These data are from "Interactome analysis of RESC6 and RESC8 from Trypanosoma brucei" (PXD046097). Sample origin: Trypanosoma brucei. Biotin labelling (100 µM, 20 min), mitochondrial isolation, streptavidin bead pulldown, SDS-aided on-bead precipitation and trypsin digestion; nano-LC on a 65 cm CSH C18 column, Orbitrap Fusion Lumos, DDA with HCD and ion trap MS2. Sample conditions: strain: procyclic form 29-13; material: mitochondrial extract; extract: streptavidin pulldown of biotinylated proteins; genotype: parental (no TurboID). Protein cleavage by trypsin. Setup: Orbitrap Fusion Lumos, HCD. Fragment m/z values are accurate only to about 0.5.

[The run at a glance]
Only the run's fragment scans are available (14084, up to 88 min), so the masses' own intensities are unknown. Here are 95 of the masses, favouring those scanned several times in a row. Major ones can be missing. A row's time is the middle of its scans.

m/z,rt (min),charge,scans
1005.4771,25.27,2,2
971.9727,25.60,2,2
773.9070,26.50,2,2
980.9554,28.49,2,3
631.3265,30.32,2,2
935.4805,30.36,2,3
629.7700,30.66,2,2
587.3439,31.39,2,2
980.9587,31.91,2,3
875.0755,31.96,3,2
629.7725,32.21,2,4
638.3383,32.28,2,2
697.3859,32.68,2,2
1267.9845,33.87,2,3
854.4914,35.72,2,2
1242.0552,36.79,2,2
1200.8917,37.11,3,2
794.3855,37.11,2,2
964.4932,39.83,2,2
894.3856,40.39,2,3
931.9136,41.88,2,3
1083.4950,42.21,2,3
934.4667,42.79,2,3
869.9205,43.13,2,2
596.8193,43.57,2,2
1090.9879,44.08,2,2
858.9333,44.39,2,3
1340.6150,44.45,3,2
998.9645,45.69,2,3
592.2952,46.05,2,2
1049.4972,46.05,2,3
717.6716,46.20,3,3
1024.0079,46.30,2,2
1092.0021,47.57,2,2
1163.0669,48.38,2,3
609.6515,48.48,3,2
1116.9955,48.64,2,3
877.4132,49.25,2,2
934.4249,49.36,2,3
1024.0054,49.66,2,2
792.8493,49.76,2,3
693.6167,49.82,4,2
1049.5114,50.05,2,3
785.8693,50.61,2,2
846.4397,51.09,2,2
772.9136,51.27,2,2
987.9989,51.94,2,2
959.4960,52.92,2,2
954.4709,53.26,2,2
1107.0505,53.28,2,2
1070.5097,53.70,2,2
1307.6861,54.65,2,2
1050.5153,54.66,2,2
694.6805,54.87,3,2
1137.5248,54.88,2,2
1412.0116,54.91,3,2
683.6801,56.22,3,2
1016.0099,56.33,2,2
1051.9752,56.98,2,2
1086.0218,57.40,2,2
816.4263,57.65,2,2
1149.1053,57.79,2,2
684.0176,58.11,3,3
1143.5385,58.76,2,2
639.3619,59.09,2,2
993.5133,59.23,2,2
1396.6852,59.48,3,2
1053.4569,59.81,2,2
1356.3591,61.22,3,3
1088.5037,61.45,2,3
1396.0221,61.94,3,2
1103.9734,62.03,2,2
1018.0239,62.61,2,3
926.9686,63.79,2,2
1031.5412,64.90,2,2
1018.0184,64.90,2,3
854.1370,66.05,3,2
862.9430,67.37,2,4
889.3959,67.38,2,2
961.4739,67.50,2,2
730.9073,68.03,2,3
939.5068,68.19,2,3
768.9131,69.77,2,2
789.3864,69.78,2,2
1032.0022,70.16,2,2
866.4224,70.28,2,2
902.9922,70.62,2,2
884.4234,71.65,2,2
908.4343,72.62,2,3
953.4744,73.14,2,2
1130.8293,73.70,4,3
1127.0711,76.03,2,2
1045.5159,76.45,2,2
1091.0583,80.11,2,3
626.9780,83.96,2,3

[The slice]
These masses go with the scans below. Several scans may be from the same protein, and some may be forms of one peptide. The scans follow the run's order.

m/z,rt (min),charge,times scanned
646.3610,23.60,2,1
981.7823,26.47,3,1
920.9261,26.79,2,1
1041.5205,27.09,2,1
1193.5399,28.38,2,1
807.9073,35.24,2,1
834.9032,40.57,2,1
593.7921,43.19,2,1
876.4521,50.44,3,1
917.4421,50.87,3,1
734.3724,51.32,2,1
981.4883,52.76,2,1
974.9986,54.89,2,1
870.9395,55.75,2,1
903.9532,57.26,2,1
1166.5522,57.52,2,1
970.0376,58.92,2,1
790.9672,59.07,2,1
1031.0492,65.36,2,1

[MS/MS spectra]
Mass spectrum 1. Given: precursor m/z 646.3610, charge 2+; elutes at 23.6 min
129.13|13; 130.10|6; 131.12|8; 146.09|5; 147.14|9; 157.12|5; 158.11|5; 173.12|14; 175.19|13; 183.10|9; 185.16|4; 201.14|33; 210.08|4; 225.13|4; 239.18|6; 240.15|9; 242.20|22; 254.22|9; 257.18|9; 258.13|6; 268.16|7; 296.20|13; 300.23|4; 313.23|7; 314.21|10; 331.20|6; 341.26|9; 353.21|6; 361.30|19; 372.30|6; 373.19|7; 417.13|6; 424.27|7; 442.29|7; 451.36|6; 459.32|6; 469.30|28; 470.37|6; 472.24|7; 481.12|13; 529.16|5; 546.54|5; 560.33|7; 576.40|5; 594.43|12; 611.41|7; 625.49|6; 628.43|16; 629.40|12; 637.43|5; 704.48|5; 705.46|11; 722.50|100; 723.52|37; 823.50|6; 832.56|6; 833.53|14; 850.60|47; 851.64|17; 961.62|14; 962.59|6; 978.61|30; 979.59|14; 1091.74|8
Proposed peptide: EALQQPRPPQK, 99%
Protein: STOP axonemal protein (Tb08.11J15.480, Q57YM5)
Marked peaks:
y1+ 147.14
y3+ 372.30
y4+ 469.30
y5+ 625.49
y5++ 313.23
y6+ 722.50
y7+ 850.60
y8+ 978.61
y9+ 1091.74
y9++ 546.54
b2+ 201.14
b3+ 314.21
b4+ 442.29
b7+ 823.50
y1-H2O+ 129.13
y2-H2O+ 257.18
y4-H2O+ 451.36
y6-H2O+ 704.48
y6-NH3+ 705.46
y7-H2O+ 832.56
y7-NH3+ 833.53
y8-NH3+ 961.62
b2-H2O+ 183.10
b3-H2O+ 296.20
b4-H2O+ 424.27
a2+ 173.12
precursor-H2O++ 637.43
y4+ 13C 470.37
y6+ 13C 723.52
y7+ 13C 851.64
y8-NH3+ 13C 962.59
y8+ 13C 979.59

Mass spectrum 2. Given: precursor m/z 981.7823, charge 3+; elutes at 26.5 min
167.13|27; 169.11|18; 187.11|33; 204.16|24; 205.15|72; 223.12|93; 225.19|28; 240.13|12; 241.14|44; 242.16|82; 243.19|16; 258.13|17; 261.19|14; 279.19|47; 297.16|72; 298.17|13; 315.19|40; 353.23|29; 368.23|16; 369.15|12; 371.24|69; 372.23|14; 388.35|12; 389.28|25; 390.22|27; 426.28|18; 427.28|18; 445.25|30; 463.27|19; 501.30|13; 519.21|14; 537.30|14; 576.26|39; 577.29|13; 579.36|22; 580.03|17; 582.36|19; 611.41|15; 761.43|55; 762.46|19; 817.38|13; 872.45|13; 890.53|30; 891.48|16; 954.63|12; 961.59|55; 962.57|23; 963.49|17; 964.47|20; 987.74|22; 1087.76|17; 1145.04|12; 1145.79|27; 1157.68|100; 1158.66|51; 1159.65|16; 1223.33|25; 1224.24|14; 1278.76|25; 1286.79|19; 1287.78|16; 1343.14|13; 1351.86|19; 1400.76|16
Proposed peptide: LQEQGVDAESQNDENEPVAEGKGEGEGK, 99%
Protein: Nucleobase transporter (NBT1, Q86MB6)
Marked peaks:
y2+ 204.16
y3++ 167.13
y4+ 390.22
y5+ 519.21
y6+ 576.26
y8+ 761.43
y9+ 890.53
y10+ 961.59
y12+ 1157.68
y12++ 579.36
y13+ 1286.79
y14+ 1400.76
y19++ 987.74
y21++ 1087.76
y22++ 1145.04
y24++ 1223.33
y26++ 1351.86
b2+ 242.16
b3+ 371.24
y3-H2O+ 315.19
y5-H2O+ 501.30
y9-H2O+ 872.45
b2-NH3+ 225.19
b3-H2O+ 353.23
y6+ 13C 577.29
y8+ 13C 762.46
y9+ 13C 891.48
y10+ 13C 962.57
y12+ 13C 1158.66
y13+ 13C 1287.78

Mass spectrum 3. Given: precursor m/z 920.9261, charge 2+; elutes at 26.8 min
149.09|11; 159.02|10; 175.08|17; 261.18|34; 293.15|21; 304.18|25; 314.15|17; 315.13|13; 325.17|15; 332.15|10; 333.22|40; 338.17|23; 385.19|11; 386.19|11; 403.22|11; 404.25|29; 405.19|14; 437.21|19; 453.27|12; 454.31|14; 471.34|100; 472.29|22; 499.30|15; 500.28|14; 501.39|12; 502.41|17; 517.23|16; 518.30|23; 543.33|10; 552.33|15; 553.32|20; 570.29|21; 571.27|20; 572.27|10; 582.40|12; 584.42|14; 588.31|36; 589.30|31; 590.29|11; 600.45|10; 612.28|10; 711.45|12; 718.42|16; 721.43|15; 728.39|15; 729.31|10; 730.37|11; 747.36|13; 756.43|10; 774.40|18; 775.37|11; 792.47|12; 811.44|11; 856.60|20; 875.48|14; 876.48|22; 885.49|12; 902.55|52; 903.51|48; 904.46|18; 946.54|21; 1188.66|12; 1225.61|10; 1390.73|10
Proposed peptide: GTYETTNQAM(+15.99)QEPLNK, 99%
Protein: STOP axonemal protein (Tb08.11J15.480, Q57YM5)
Marked peaks:
y2+ 261.18
y4+ 471.34
y5+ 600.45
y6+ 728.39
y7+ 875.48
y8+ 946.54
y10+ 1188.66
y12+ 1390.73
b2+ 159.02
b5+ 552.33
y4-H2O+ 453.27
y4-NH3+ 454.31
y5-H2O+ 582.40
y6-NH3+ 711.45
b3-H2O+ 304.18
y4+ 13C 472.29

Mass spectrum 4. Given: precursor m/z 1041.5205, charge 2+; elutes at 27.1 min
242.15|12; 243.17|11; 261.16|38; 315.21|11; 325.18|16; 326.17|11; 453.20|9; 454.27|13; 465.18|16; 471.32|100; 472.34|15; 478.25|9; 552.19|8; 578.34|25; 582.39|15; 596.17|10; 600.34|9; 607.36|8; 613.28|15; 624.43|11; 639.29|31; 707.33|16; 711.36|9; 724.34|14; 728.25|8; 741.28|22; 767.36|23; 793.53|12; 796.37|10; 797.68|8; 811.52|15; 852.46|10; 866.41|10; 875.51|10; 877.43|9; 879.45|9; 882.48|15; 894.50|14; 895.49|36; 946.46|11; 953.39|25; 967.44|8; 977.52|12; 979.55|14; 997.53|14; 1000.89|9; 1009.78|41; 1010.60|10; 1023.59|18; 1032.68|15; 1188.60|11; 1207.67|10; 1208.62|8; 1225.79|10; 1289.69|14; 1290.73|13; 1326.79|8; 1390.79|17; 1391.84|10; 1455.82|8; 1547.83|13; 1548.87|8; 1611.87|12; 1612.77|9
Compared with scan 3, the neutral mass is about 241.19 Da heavier. Shared peaks include scan 3's y2+, y4+, y5+, y7+, y8+, y10+ and y12+. Shifted by that mass: scan 3's b5+ to 793.53 (b7+ here).
Proposed peptide: LKGTYETTNQAM(+15.99)QEPLNK, 98%
Protein: STOP axonemal protein (Tb08.11J15.480, Q57YM5)
Marked peaks:
y2+ 261.16
y4+ 471.32
y5+ 600.34
y7+ 875.51
y8+ 946.46
y10+ 1188.60
y11+ 1289.69
y12+ 1390.79
b2+ 242.15
b7+ 793.53
b8+ 894.50
b11+ 1207.67
b14+ 1611.87
y4-NH3+ 454.27
y5-H2O+ 582.39
y6-NH3+ 711.36
b8-NH3+ 877.43
a8+ 866.41
precursor-H2O++ 1032.68
y4+ 13C 472.34
b11+ 13C 1208.62
y11+ 13C 1290.73
y12+ 13C 1391.84
b14+ 13C 1612.77

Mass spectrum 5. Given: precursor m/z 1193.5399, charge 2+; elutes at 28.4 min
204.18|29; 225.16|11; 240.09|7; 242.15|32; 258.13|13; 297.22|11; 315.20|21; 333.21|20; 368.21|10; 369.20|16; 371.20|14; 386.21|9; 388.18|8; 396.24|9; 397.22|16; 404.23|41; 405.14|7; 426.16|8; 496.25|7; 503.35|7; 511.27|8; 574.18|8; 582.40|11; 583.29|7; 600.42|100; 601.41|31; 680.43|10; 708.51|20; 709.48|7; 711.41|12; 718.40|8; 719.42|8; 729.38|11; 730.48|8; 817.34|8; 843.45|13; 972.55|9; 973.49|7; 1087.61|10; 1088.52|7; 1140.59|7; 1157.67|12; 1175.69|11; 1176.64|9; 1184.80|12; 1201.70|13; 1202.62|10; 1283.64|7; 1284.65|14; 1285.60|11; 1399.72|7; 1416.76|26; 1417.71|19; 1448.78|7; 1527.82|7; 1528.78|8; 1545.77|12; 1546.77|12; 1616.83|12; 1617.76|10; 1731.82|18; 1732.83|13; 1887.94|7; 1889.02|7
Compared with scan 2, the neutral mass is about 557.26 Da lighter. Recurring here: that scan's b2+, b3+ and y2+. Shifted by that mass: that scan's y9+ to 333.21 (y3+ here), y10+ to 404.23 (y4+ here), y12+ to 600.42 (y6+ here), y13+ to 729.38 (y7+ here), y14+ to 843.45 (y8+ here).
Proposed peptide: LQEQGVDAESQNDENEPVAEGK, 99%
Protein: Nucleobase transporter (NBT1, Q86MB6)
Marked peaks:
y2+ 204.18
y3+ 333.21
y4+ 404.23
y5+ 503.35
y6+ 600.42
y7+ 729.38
y8+ 843.45
y9+ 972.55
y10+ 1087.61
y11+ 1201.70
y13+ 1416.76
y14+ 1545.77
y15+ 1616.83
y16+ 1731.82
y18+ 1887.94
b2+ 242.15
b3+ 371.20
y3-H2O+ 315.20
y4-H2O+ 386.21
y6-H2O+ 582.40
y7-H2O+ 711.41
y13-NH3+ 1399.72
y14-H2O+ 1527.82
y14-NH3+ 1528.78
b2-NH3+ 225.16
precursor-H2O++ 1184.80
y4+ 13C 405.14
y6+ 13C 601.41
y10+ 13C 1088.52
y11+ 13C 1202.62
y13+ 13C 1417.71
y14+ 13C 1546.77
y15+ 13C 1617.76
y16+ 13C 1732.83
y18+ 13C 1889.02

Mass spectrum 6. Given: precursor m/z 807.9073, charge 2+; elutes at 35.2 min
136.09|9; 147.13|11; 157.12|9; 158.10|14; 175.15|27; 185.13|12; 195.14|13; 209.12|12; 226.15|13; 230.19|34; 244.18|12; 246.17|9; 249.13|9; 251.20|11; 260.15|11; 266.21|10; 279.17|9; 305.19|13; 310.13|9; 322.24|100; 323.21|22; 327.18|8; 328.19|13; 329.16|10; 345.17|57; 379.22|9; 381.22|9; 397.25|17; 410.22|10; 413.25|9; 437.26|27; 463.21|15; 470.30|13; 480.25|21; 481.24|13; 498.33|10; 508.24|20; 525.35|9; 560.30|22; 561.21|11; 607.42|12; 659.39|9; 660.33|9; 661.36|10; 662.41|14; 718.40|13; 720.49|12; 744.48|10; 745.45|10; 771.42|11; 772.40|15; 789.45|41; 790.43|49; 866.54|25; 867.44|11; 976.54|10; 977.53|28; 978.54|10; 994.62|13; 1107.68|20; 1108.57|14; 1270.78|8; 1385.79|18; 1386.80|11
Proposed peptide: TQDYIQGFHQHLK, 99%
Protein: Uncharacterized protein (Tb09.211.1900, Q38DW4)
Marked peaks:
y1+ 147.13
y2+ 260.15
y3+ 397.25
y4+ 525.35
y5+ 662.41
y7+ 866.54
y8+ 994.62
y9+ 1107.68
y10+ 1270.78
y11+ 1385.79
b2+ 230.19
b3+ 345.17
b4+ 508.24
y3-H2O+ 379.22
y8-NH3+ 977.53
b3-H2O+ 327.18
b3-NH3+ 328.19
b7-NH3+ 789.45
a4+ 480.25
immonium Y 136.09
y7+ 13C 867.44
y8-NH3+ 13C 978.54
y9+ 13C 1108.57
y11+ 13C 1386.80

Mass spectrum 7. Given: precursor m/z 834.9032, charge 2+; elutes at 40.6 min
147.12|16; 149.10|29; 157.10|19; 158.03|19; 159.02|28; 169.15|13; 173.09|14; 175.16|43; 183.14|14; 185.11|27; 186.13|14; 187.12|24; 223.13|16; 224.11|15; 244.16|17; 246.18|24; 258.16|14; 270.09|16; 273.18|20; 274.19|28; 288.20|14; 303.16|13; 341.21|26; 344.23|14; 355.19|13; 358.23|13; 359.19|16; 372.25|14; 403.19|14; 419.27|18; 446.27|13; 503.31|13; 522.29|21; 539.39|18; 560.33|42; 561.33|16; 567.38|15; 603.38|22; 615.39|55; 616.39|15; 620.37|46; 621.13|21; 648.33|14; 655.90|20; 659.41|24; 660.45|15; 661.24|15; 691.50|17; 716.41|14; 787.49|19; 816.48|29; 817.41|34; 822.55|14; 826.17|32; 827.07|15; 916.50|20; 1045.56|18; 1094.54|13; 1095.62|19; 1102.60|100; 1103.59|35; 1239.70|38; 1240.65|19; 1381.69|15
Proposed peptide: WTAAHGEEALAEEVR, 99%
Protein: Aldehyde dehydrogenase, putative (Tb06.26G9.1140, Q586Y8)
Marked peaks:
y1+ 175.16
y2+ 274.19
y3+ 403.19
y5+ 603.38
y6+ 716.41
y7+ 787.49
y8+ 916.50
y9+ 1045.56
y10+ 1102.60
y11+ 1239.70
y11++ 620.37
y12++ 655.90
y13+ 1381.69
y13++ 691.50
b2+ 288.20
b3+ 359.19
b5+ 567.38
y1-H2O+ 157.10
b2-H2O+ 270.09
b3-H2O+ 341.21
b11-H2O++ 560.33
a5+ 539.39
precursor-H2O++ 826.17
y10+ 13C 1103.59
y11+ 13C 1240.65

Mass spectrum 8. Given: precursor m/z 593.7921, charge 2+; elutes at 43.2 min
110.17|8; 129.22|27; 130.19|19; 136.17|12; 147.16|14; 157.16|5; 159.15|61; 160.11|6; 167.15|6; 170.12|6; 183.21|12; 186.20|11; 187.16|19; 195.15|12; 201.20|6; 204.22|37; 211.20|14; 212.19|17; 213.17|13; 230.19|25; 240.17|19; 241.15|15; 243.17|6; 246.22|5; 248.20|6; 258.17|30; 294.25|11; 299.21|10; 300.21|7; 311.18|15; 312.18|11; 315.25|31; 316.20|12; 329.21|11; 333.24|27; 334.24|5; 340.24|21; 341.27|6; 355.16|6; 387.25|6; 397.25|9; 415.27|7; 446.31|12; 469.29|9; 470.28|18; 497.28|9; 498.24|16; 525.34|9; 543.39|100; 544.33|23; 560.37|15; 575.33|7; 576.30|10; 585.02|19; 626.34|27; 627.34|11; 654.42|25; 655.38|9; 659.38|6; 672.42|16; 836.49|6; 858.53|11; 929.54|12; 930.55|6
Proposed peptide: QEAWEPLEGK, 99%
Protein: STOP axonemal protein (Tb08.11J15.480, Q57YM5)
Marked peaks:
y1+ 147.16
y2+ 204.22
y3+ 333.24
y4+ 446.31
y5+ 543.39
y6+ 672.42
y7+ 858.53
y8+ 929.54
b2+ 258.17
b3+ 329.21
y1-H2O+ 129.22
y2-H2O+ 186.20
y2-NH3+ 187.16
y3-H2O+ 315.25
y5-H2O+ 525.34
y6-H2O+ 654.42
b2-H2O+ 240.17
b3-H2O+ 311.18
b4-H2O+ 497.28
b4-NH3+ 498.24
b5-H2O+ 626.34
b7-H2O+ 836.49
a2+ 230.19
precursor-H2O++ 585.02
immonium W 159.15
y5+ 13C 544.33
y8+ 13C 930.55

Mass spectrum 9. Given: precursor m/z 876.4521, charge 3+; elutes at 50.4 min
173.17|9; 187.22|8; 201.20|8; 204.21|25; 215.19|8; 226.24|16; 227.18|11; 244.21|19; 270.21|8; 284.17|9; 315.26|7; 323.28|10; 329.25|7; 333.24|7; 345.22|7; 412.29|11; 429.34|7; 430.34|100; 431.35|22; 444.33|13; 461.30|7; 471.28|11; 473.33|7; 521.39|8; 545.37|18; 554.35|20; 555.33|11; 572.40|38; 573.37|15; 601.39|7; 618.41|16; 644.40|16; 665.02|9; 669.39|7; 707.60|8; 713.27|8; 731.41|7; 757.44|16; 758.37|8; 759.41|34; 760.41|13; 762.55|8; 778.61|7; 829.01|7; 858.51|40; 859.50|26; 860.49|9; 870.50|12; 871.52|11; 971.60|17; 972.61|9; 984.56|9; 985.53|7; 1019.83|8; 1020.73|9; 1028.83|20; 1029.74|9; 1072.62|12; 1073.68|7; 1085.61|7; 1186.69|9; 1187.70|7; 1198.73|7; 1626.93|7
Proposed peptide: VTDKQPPKDFGDLNTLVDVDPEGK, 99%
Protein: Arginine kinase (Tb09.160.4560, Q38EV2)
Marked peaks:
y2+ 204.21
y3+ 333.24
y4+ 430.34
y5+ 545.37
y6+ 644.40
y7+ 759.41
y8+ 858.51
y9+ 971.60
y10+ 1072.62
y11+ 1186.69
y19++ 1028.83
b2+ 201.20
b4+ 444.33
b5+ 572.40
b6+ 669.39
b12++ 665.02
b14++ 778.61
b15++ 829.01
y2-NH3+ 187.22
y3-H2O+ 315.26
y4-H2O+ 412.29
y19-H2O++ 1019.83
b5-H2O+ 554.35
a2+ 173.17
precursor-H2O+++ 870.50
y4+ 13C 431.35
b5+ 13C 573.37
y7+ 13C 760.41
y8+ 13C 859.50
y9+ 13C 972.61
y10+ 13C 1073.68
y11+ 13C 1187.70

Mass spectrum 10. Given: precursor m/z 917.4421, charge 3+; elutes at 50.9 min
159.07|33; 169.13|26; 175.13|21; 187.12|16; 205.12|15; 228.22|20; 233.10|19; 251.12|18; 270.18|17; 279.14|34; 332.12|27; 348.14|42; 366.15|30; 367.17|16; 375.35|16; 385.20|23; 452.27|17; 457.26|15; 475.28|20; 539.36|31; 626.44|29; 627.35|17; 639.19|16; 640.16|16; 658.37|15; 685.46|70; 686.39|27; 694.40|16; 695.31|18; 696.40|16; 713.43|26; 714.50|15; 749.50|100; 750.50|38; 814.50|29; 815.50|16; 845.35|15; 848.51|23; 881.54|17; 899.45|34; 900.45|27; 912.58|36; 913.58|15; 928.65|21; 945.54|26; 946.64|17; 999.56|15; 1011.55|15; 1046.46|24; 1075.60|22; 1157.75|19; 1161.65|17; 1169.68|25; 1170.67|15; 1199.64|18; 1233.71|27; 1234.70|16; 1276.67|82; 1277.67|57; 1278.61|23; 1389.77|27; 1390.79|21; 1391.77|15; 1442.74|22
Proposed peptide: VREQLSTMTDDLQGTYYPLSGM(+15.99)TK, 99%
Protein: Arginine kinase (Tb09.160.4560, Q38EV2)
Marked peaks:
y4+ 452.27
y5+ 539.36
y5++ 270.18
y7+ 749.50
y7++ 375.35
y8+ 912.58
y9+ 1075.60
y11+ 1233.71
b3+ 385.20
b5+ 626.44
b6+ 713.43
b7+ 814.50
b8+ 945.54
b9+ 1046.46
b10+ 1161.65
b11+ 1276.67
b12+ 1389.77
b21-H2O++ 1169.68
a2+ 228.22
a6+ 685.46
b12++ or b6-H2O+ 695.31
b6+ 13C 714.50
y7+ 13C 750.50
b7+ 13C 815.50
y8+ 13C 913.58
b8+ 13C 946.64
y11+ 13C 1234.70
b11+ 13C 1277.67
b12+ 13C 1390.79

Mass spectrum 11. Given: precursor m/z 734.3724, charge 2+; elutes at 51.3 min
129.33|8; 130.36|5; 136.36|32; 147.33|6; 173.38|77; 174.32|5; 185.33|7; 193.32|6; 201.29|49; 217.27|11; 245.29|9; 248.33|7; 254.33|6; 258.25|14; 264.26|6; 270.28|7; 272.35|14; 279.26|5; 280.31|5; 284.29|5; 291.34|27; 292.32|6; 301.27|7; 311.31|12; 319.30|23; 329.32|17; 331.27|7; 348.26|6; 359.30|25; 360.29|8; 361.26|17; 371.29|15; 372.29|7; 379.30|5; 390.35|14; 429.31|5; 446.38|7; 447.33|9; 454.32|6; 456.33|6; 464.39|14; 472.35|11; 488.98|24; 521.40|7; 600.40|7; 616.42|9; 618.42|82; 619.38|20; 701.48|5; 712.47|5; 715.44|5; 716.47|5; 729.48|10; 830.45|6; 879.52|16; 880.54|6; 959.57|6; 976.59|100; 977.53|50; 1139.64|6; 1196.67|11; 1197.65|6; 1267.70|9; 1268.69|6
Proposed peptide: SLAGYPFNPC(+57.02)LTK, 99%
Protein: Arginine kinase (Tb09.160.4560, Q38EV2)
Marked peaks:
y1+ 147.33
y2+ 248.33
y3+ 361.26
y4+ 521.40
y5+ 618.42
y7+ 879.52
y8+ 976.59
y8++ 488.98
y9+ 1139.64
y10+ 1196.67
y11+ 1267.70
b2+ 201.29
b3+ 272.35
b4+ 329.32
y5-H2O+ 600.40
y6-NH3+ 715.44
y8-NH3+ 959.57
b3-H2O+ 254.33
b4-H2O+ 311.31
a2+ 173.38
a4+ 301.27
a5+ 464.39
immonium Y 136.36
y5+ 13C 619.38
y7+ 13C 880.54
y8+ 13C 977.53
y10+ 13C 1197.65
y11+ 13C 1268.69

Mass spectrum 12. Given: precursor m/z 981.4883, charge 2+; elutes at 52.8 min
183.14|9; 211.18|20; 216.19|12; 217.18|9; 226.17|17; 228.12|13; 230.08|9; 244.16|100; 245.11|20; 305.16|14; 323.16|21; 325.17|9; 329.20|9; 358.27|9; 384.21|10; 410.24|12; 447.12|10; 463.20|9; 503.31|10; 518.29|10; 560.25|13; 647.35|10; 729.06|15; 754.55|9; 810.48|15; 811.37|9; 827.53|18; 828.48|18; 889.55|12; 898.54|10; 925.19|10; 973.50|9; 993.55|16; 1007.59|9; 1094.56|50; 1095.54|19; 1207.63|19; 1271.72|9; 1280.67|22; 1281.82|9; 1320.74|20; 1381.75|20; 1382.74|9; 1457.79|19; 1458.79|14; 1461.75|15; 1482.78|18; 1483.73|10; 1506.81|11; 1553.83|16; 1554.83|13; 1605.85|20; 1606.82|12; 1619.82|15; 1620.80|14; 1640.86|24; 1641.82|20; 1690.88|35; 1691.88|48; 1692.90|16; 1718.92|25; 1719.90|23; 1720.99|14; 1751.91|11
Proposed peptide: LPFFGETTYRDEYVPK, 99%
Protein: STOP axonemal protein (Tb08.11J15.480, Q57YM5)
Marked peaks:
y2+ 244.16
y10+ 1271.72
y12+ 1457.79
y14+ 1751.91
y15++ 925.19
b2+ 211.18
b3+ 358.27
b13+ 1619.82
b13++ 810.48
b14+ 1718.92
y2-H2O+ 226.17
y3-H2O+ 325.17
y7-NH3+ 889.55
a2+ 183.14
a14+ 1690.88
y12+ 13C 1458.79
b13+ 13C 1620.80
b14+ 13C 1719.90

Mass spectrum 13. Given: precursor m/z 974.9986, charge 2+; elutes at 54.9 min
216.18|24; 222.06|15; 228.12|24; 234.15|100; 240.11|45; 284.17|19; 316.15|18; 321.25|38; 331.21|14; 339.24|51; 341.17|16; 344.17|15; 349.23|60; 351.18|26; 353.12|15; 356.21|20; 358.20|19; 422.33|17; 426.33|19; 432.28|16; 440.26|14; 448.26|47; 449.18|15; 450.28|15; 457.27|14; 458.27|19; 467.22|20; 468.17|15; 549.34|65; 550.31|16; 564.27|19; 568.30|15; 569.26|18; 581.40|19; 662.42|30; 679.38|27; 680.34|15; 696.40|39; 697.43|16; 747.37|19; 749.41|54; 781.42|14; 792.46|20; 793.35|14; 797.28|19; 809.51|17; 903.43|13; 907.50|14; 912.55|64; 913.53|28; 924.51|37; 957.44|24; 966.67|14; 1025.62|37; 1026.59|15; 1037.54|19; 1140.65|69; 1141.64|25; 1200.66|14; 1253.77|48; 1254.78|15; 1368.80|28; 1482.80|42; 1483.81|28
Proposed peptide: VQQQPVVVFDM(+15.99)GSNKTR, 90%
Protein: Actin-like protein, putative (Tb11.01.1870, Q383R8)
Marked peaks:
y7+ 809.51
y8+ 924.51
y12+ 1368.80
b2+ 228.12
b3+ 356.21
b5+ 581.40
b9+ 1025.62
b10+ 1140.65
y7-NH3+ 792.46
b3-NH3+ 339.24
b4-NH3+ 467.22
b5-NH3+ 564.27
y6+ or b6-H2O+ 662.42
b9+ 13C 1026.59
b10+ 13C 1141.64

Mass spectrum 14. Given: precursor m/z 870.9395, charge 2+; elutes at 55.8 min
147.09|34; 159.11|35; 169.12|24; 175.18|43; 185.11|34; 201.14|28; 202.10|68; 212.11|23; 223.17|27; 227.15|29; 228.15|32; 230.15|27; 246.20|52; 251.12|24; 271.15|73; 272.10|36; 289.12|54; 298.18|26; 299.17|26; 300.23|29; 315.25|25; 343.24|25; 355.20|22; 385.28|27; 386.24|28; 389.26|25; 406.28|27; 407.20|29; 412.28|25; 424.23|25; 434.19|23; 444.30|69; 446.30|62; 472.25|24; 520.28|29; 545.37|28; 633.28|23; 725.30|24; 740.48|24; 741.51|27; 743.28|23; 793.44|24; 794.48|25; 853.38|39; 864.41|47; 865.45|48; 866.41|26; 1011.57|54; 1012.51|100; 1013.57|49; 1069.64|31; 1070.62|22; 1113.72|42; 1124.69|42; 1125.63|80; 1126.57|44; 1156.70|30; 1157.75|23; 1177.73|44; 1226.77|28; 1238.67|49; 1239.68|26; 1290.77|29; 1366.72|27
Proposed peptide: no reliable match

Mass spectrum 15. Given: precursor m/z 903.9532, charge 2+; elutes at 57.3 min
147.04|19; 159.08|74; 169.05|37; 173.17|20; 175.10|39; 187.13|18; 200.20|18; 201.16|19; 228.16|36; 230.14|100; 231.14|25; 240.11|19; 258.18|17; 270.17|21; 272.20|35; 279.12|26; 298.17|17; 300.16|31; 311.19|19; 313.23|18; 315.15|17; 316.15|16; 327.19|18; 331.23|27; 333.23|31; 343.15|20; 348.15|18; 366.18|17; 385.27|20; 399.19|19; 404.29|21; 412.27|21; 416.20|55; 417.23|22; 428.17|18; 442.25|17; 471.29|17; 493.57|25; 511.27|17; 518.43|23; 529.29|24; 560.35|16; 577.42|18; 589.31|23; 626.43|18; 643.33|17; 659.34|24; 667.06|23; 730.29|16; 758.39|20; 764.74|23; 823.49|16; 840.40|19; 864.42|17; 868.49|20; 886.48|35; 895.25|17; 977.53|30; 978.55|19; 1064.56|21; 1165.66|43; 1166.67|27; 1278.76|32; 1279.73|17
Proposed peptide: IRELMETTDTAEEIR, 35%
Protein: Uncharacterized protein (Tb03.27C5.780, Q57ZJ7), if the peptide is right
Marked peaks:
y1+ 175.10
y9++ 518.43
b2+ 270.17
b3+ 399.19
b5+ 643.33
y4-NH3+ 529.29
b5-NH3+ 626.43
precursor-H2O++ 895.25

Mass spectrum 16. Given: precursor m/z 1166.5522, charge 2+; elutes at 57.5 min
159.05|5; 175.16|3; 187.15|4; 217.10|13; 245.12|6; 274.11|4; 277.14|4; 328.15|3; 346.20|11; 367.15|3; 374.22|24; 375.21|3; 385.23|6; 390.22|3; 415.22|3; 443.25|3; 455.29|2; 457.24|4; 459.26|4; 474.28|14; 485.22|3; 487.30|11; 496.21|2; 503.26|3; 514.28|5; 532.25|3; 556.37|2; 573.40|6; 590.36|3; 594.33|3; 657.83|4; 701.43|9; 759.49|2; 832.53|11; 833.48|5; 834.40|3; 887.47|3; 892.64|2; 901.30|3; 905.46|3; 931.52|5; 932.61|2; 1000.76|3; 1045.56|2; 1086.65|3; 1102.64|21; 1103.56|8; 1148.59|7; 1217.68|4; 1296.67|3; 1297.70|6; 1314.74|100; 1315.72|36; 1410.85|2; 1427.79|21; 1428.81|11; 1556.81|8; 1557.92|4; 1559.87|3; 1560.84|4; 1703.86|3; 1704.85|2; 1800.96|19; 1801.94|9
Proposed peptide: SVSEEPFELPDGNVMQVGNQR, 99%
Protein: Actin B (P12433)
Marked peaks:
y1+ 175.16
y4+ 474.28
y5+ 573.40
y6+ 701.43
y7+ 832.53
y8+ 931.52
y9+ 1045.56
y10+ 1102.64
y11+ 1217.68
y12+ 1314.74
y12++ 657.83
y13+ 1427.79
y14+ 1556.81
y15+ 1703.86
y16+ 1800.96
b2+ 187.15
b3+ 274.11
b5+ 532.25
b8+ 905.46
y4-NH3+ 457.24
y5-NH3+ 556.37
y12-H2O+ 1296.67
y12-NH3+ 1297.70
y13-NH3+ 1410.85
b4-H2O+ 385.23
b5-H2O+ 514.28
b8-H2O+ 887.47
a2+ 159.05
y7+ 13C 833.48
y8+ 13C 932.61
y10+ 13C 1103.56
y12+ 13C 1315.72
y13+ 13C 1428.81
y14+ 13C 1557.92
y15+ 13C 1704.85
y16+ 13C 1801.94

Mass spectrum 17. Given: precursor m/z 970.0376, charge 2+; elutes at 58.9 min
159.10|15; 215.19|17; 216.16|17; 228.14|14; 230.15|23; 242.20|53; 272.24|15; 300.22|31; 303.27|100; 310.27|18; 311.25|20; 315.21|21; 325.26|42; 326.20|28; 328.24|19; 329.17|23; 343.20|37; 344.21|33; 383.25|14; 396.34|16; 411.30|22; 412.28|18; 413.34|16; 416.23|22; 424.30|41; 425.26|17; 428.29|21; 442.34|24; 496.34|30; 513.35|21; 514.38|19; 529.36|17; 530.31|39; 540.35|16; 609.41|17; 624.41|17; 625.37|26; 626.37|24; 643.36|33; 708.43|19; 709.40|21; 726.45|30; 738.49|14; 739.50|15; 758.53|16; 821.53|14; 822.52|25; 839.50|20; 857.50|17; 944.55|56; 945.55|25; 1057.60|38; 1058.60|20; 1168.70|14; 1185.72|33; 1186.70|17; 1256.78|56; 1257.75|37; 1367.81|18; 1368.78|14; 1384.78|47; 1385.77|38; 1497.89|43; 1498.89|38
Proposed peptide: LQTVIQAQLGENLLDQR, 99%
Protein: Uncharacterized protein (Tb09.211.1900, Q38DW4)
Marked peaks:
y2+ 303.27
y6+ 758.53
y8+ 944.55
y9+ 1057.60
y9++ 529.36
y10+ 1185.72
y11+ 1256.78
y12+ 1384.78
y13+ 1497.89
b2+ 242.20
b3+ 343.20
b4+ 442.34
y4-H2O+ 513.35
y10-NH3+ 1168.70
y12-NH3+ 1367.81
b3-H2O+ 325.26
b4-H2O+ 424.30
a3+ 315.21
a7+ 726.45
y8+ 13C 945.55
y9+ 13C 1058.60
y10+ 13C 1186.70
y11+ 13C 1257.75
y12-NH3+ 13C 1368.78
y12+ 13C 1385.77
y13+ 13C 1498.89

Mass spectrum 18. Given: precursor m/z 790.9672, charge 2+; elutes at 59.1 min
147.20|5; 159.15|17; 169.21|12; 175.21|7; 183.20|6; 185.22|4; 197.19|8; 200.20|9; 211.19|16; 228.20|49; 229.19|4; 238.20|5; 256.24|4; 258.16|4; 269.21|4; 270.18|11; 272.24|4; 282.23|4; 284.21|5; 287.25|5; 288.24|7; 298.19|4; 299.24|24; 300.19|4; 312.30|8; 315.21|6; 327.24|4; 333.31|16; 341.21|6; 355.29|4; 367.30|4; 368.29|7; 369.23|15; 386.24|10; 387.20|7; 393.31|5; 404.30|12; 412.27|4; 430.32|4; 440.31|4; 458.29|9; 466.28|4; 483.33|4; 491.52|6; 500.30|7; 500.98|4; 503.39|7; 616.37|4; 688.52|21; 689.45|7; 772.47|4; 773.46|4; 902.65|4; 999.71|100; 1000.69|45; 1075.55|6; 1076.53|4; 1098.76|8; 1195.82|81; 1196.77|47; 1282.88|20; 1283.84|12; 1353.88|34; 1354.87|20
Proposed peptide: VQASPVPLTPVVAFR, 99%
Protein: Mitochondrial carrier protein, putative (Tb11.02.2960, Q385N9)
Marked peaks:
y1+ 175.21
y3+ 393.31
y6+ 688.52
y8+ 902.65
y9+ 999.71
y9++ 500.30
y10+ 1098.76
y11+ 1195.82
y12+ 1282.88
y13+ 1353.88
b2+ 228.20
b3+ 299.24
b4+ 386.24
b5+ 483.33
y7-NH3+ 772.47
b2-NH3+ 211.19
b3-NH3+ 282.23
b4-H2O+ 368.29
b4-NH3+ 369.23
b5-NH3+ 466.28
a2+ 200.20
y6+ 13C 689.45
y9+ 13C 1000.69
y11+ 13C 1196.77
y12+ 13C 1283.84
y13+ 13C 1354.87

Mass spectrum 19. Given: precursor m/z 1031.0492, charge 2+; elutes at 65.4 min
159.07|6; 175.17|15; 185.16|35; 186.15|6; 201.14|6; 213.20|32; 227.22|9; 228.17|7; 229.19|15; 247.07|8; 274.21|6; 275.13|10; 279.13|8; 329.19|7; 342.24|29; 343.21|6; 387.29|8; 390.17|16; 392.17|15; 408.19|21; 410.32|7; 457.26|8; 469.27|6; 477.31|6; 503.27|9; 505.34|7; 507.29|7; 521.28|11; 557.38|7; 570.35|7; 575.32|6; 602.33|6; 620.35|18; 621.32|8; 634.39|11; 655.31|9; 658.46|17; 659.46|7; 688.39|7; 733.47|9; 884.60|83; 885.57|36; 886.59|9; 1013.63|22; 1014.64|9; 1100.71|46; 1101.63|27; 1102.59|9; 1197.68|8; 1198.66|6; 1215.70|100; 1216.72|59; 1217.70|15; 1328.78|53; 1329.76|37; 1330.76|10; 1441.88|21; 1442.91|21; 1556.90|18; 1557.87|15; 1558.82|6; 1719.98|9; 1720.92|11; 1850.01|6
Proposed peptide: LVEYDLIDSEPETGLLVR, 99%
Protein: Cilia- and flagella-associated protein 251 (Tb03.30P12.250, Q57ZE4)
Marked peaks:
y1+ 175.17
y2+ 274.21
y3+ 387.29
y5+ 557.38
y6+ 658.46
y8+ 884.60
y9+ 1013.63
y9++ 507.29
y10+ 1100.71
y11+ 1215.70
y12+ 1328.78
y13+ 1441.88
y14+ 1556.90
y15+ 1719.98
b2+ 213.20
b3+ 342.24
b4+ 505.34
b5+ 620.35
b6+ 733.47
y11-H2O+ 1197.68
b5-H2O+ 602.33
a2+ 185.16
a4+ 477.31
b5+ 13C 621.32
y6+ 13C 659.46
y8+ 13C 885.57
y9+ 13C 1014.64
y10+ 13C 1101.63
y11+ 13C 1216.72
y12+ 13C 1329.76
y13+ 13C 1442.91
y14+ 13C 1557.87
y15+ 13C 1720.92

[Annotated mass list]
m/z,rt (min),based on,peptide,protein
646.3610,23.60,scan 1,EALQQPRPPQK,Tb08.11J15.480
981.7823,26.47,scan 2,LQEQGVDAESQNDENEPVAEGKGEGEGK,NBT1
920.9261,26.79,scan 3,GTYETTNQAM(+15.99)QEPLNK,Tb08.11J15.480
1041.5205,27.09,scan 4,LKGTYETTNQAM(+15.99)QEPLNK,Tb08.11J15.480
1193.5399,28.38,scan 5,LQEQGVDAESQNDENEPVAEGK,NBT1
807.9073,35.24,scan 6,TQDYIQGFHQHLK,Uncharacterized protein (Q38DW4)
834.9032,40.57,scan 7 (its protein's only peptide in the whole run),WTAAHGEEALAEEVR,"Aldehyde dehydrogenase, putative (Q586Y8) (rests on one peptide)"
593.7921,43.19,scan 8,QEAWEPLEGK,Tb08.11J15.480
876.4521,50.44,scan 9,VTDKQPPKDFGDLNTLVDVDPEGK,Arginine kinase (Q38EV2)
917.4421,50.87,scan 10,VREQLSTMTDDLQGTYYPLSGM(+15.99)TK,Arginine kinase (Q38EV2)
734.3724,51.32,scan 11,SLAGYPFNPC(+57.02)LTK,Arginine kinase (Q38EV2)
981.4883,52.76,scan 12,LPFFGETTYRDEYVPK,Tb08.11J15.480
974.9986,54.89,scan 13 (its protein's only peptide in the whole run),VQQQPVVVFDM(+15.99)GSNKTR,"Actin-like protein, putative (Q383R8) (rests on one peptide)"
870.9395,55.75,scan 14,unassigned,-
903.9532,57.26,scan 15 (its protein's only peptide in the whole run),IRELMETTDTAEEIR (only a guess),"Tb03.27C5.780, if the peptide is right (rests on one peptide)"
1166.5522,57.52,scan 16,SVSEEPFELPDGNVMQVGNQR,Actin B (P12433)
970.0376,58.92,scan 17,LQTVIQAQLGENLLDQR,Uncharacterized protein (Q38DW4)
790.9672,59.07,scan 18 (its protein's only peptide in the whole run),VQASPVPLTPVVAFR,"Mitochondrial carrier protein, putative (Q385N9) (rests on one peptide)"
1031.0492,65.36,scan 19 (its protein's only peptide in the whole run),LVEYDLIDSEPETGLLVR,Tb03.30P12.250 (rests on one peptide)

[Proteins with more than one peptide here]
- Scans 1, 3, 4, 8 and 12: 5 peptides of STOP axonemal protein (Tb08.11J15.480, Q57YM5). These scans cover residues 35-50, 79-88, 138-155 and 195-205 of its 266 residues.
- Scans 2 and 5: 2 peptides of Nucleobase transporter (NBT1, Q86MB6). These scans cover residues 231-258 of its 435 residues.
- Scans 6 and 17: 2 peptides of Uncharacterized protein (Tb09.211.1900, Q38DW4). These scans cover residues 136-152 and 236-248 of its 253 residues.
- Scans 9, 10 and 11: 3 peptides of Arginine kinase (Tb09.160.4560, Q38EV2). These scans cover residues 117-140, 152-164 and 174-197 of its 404 residues.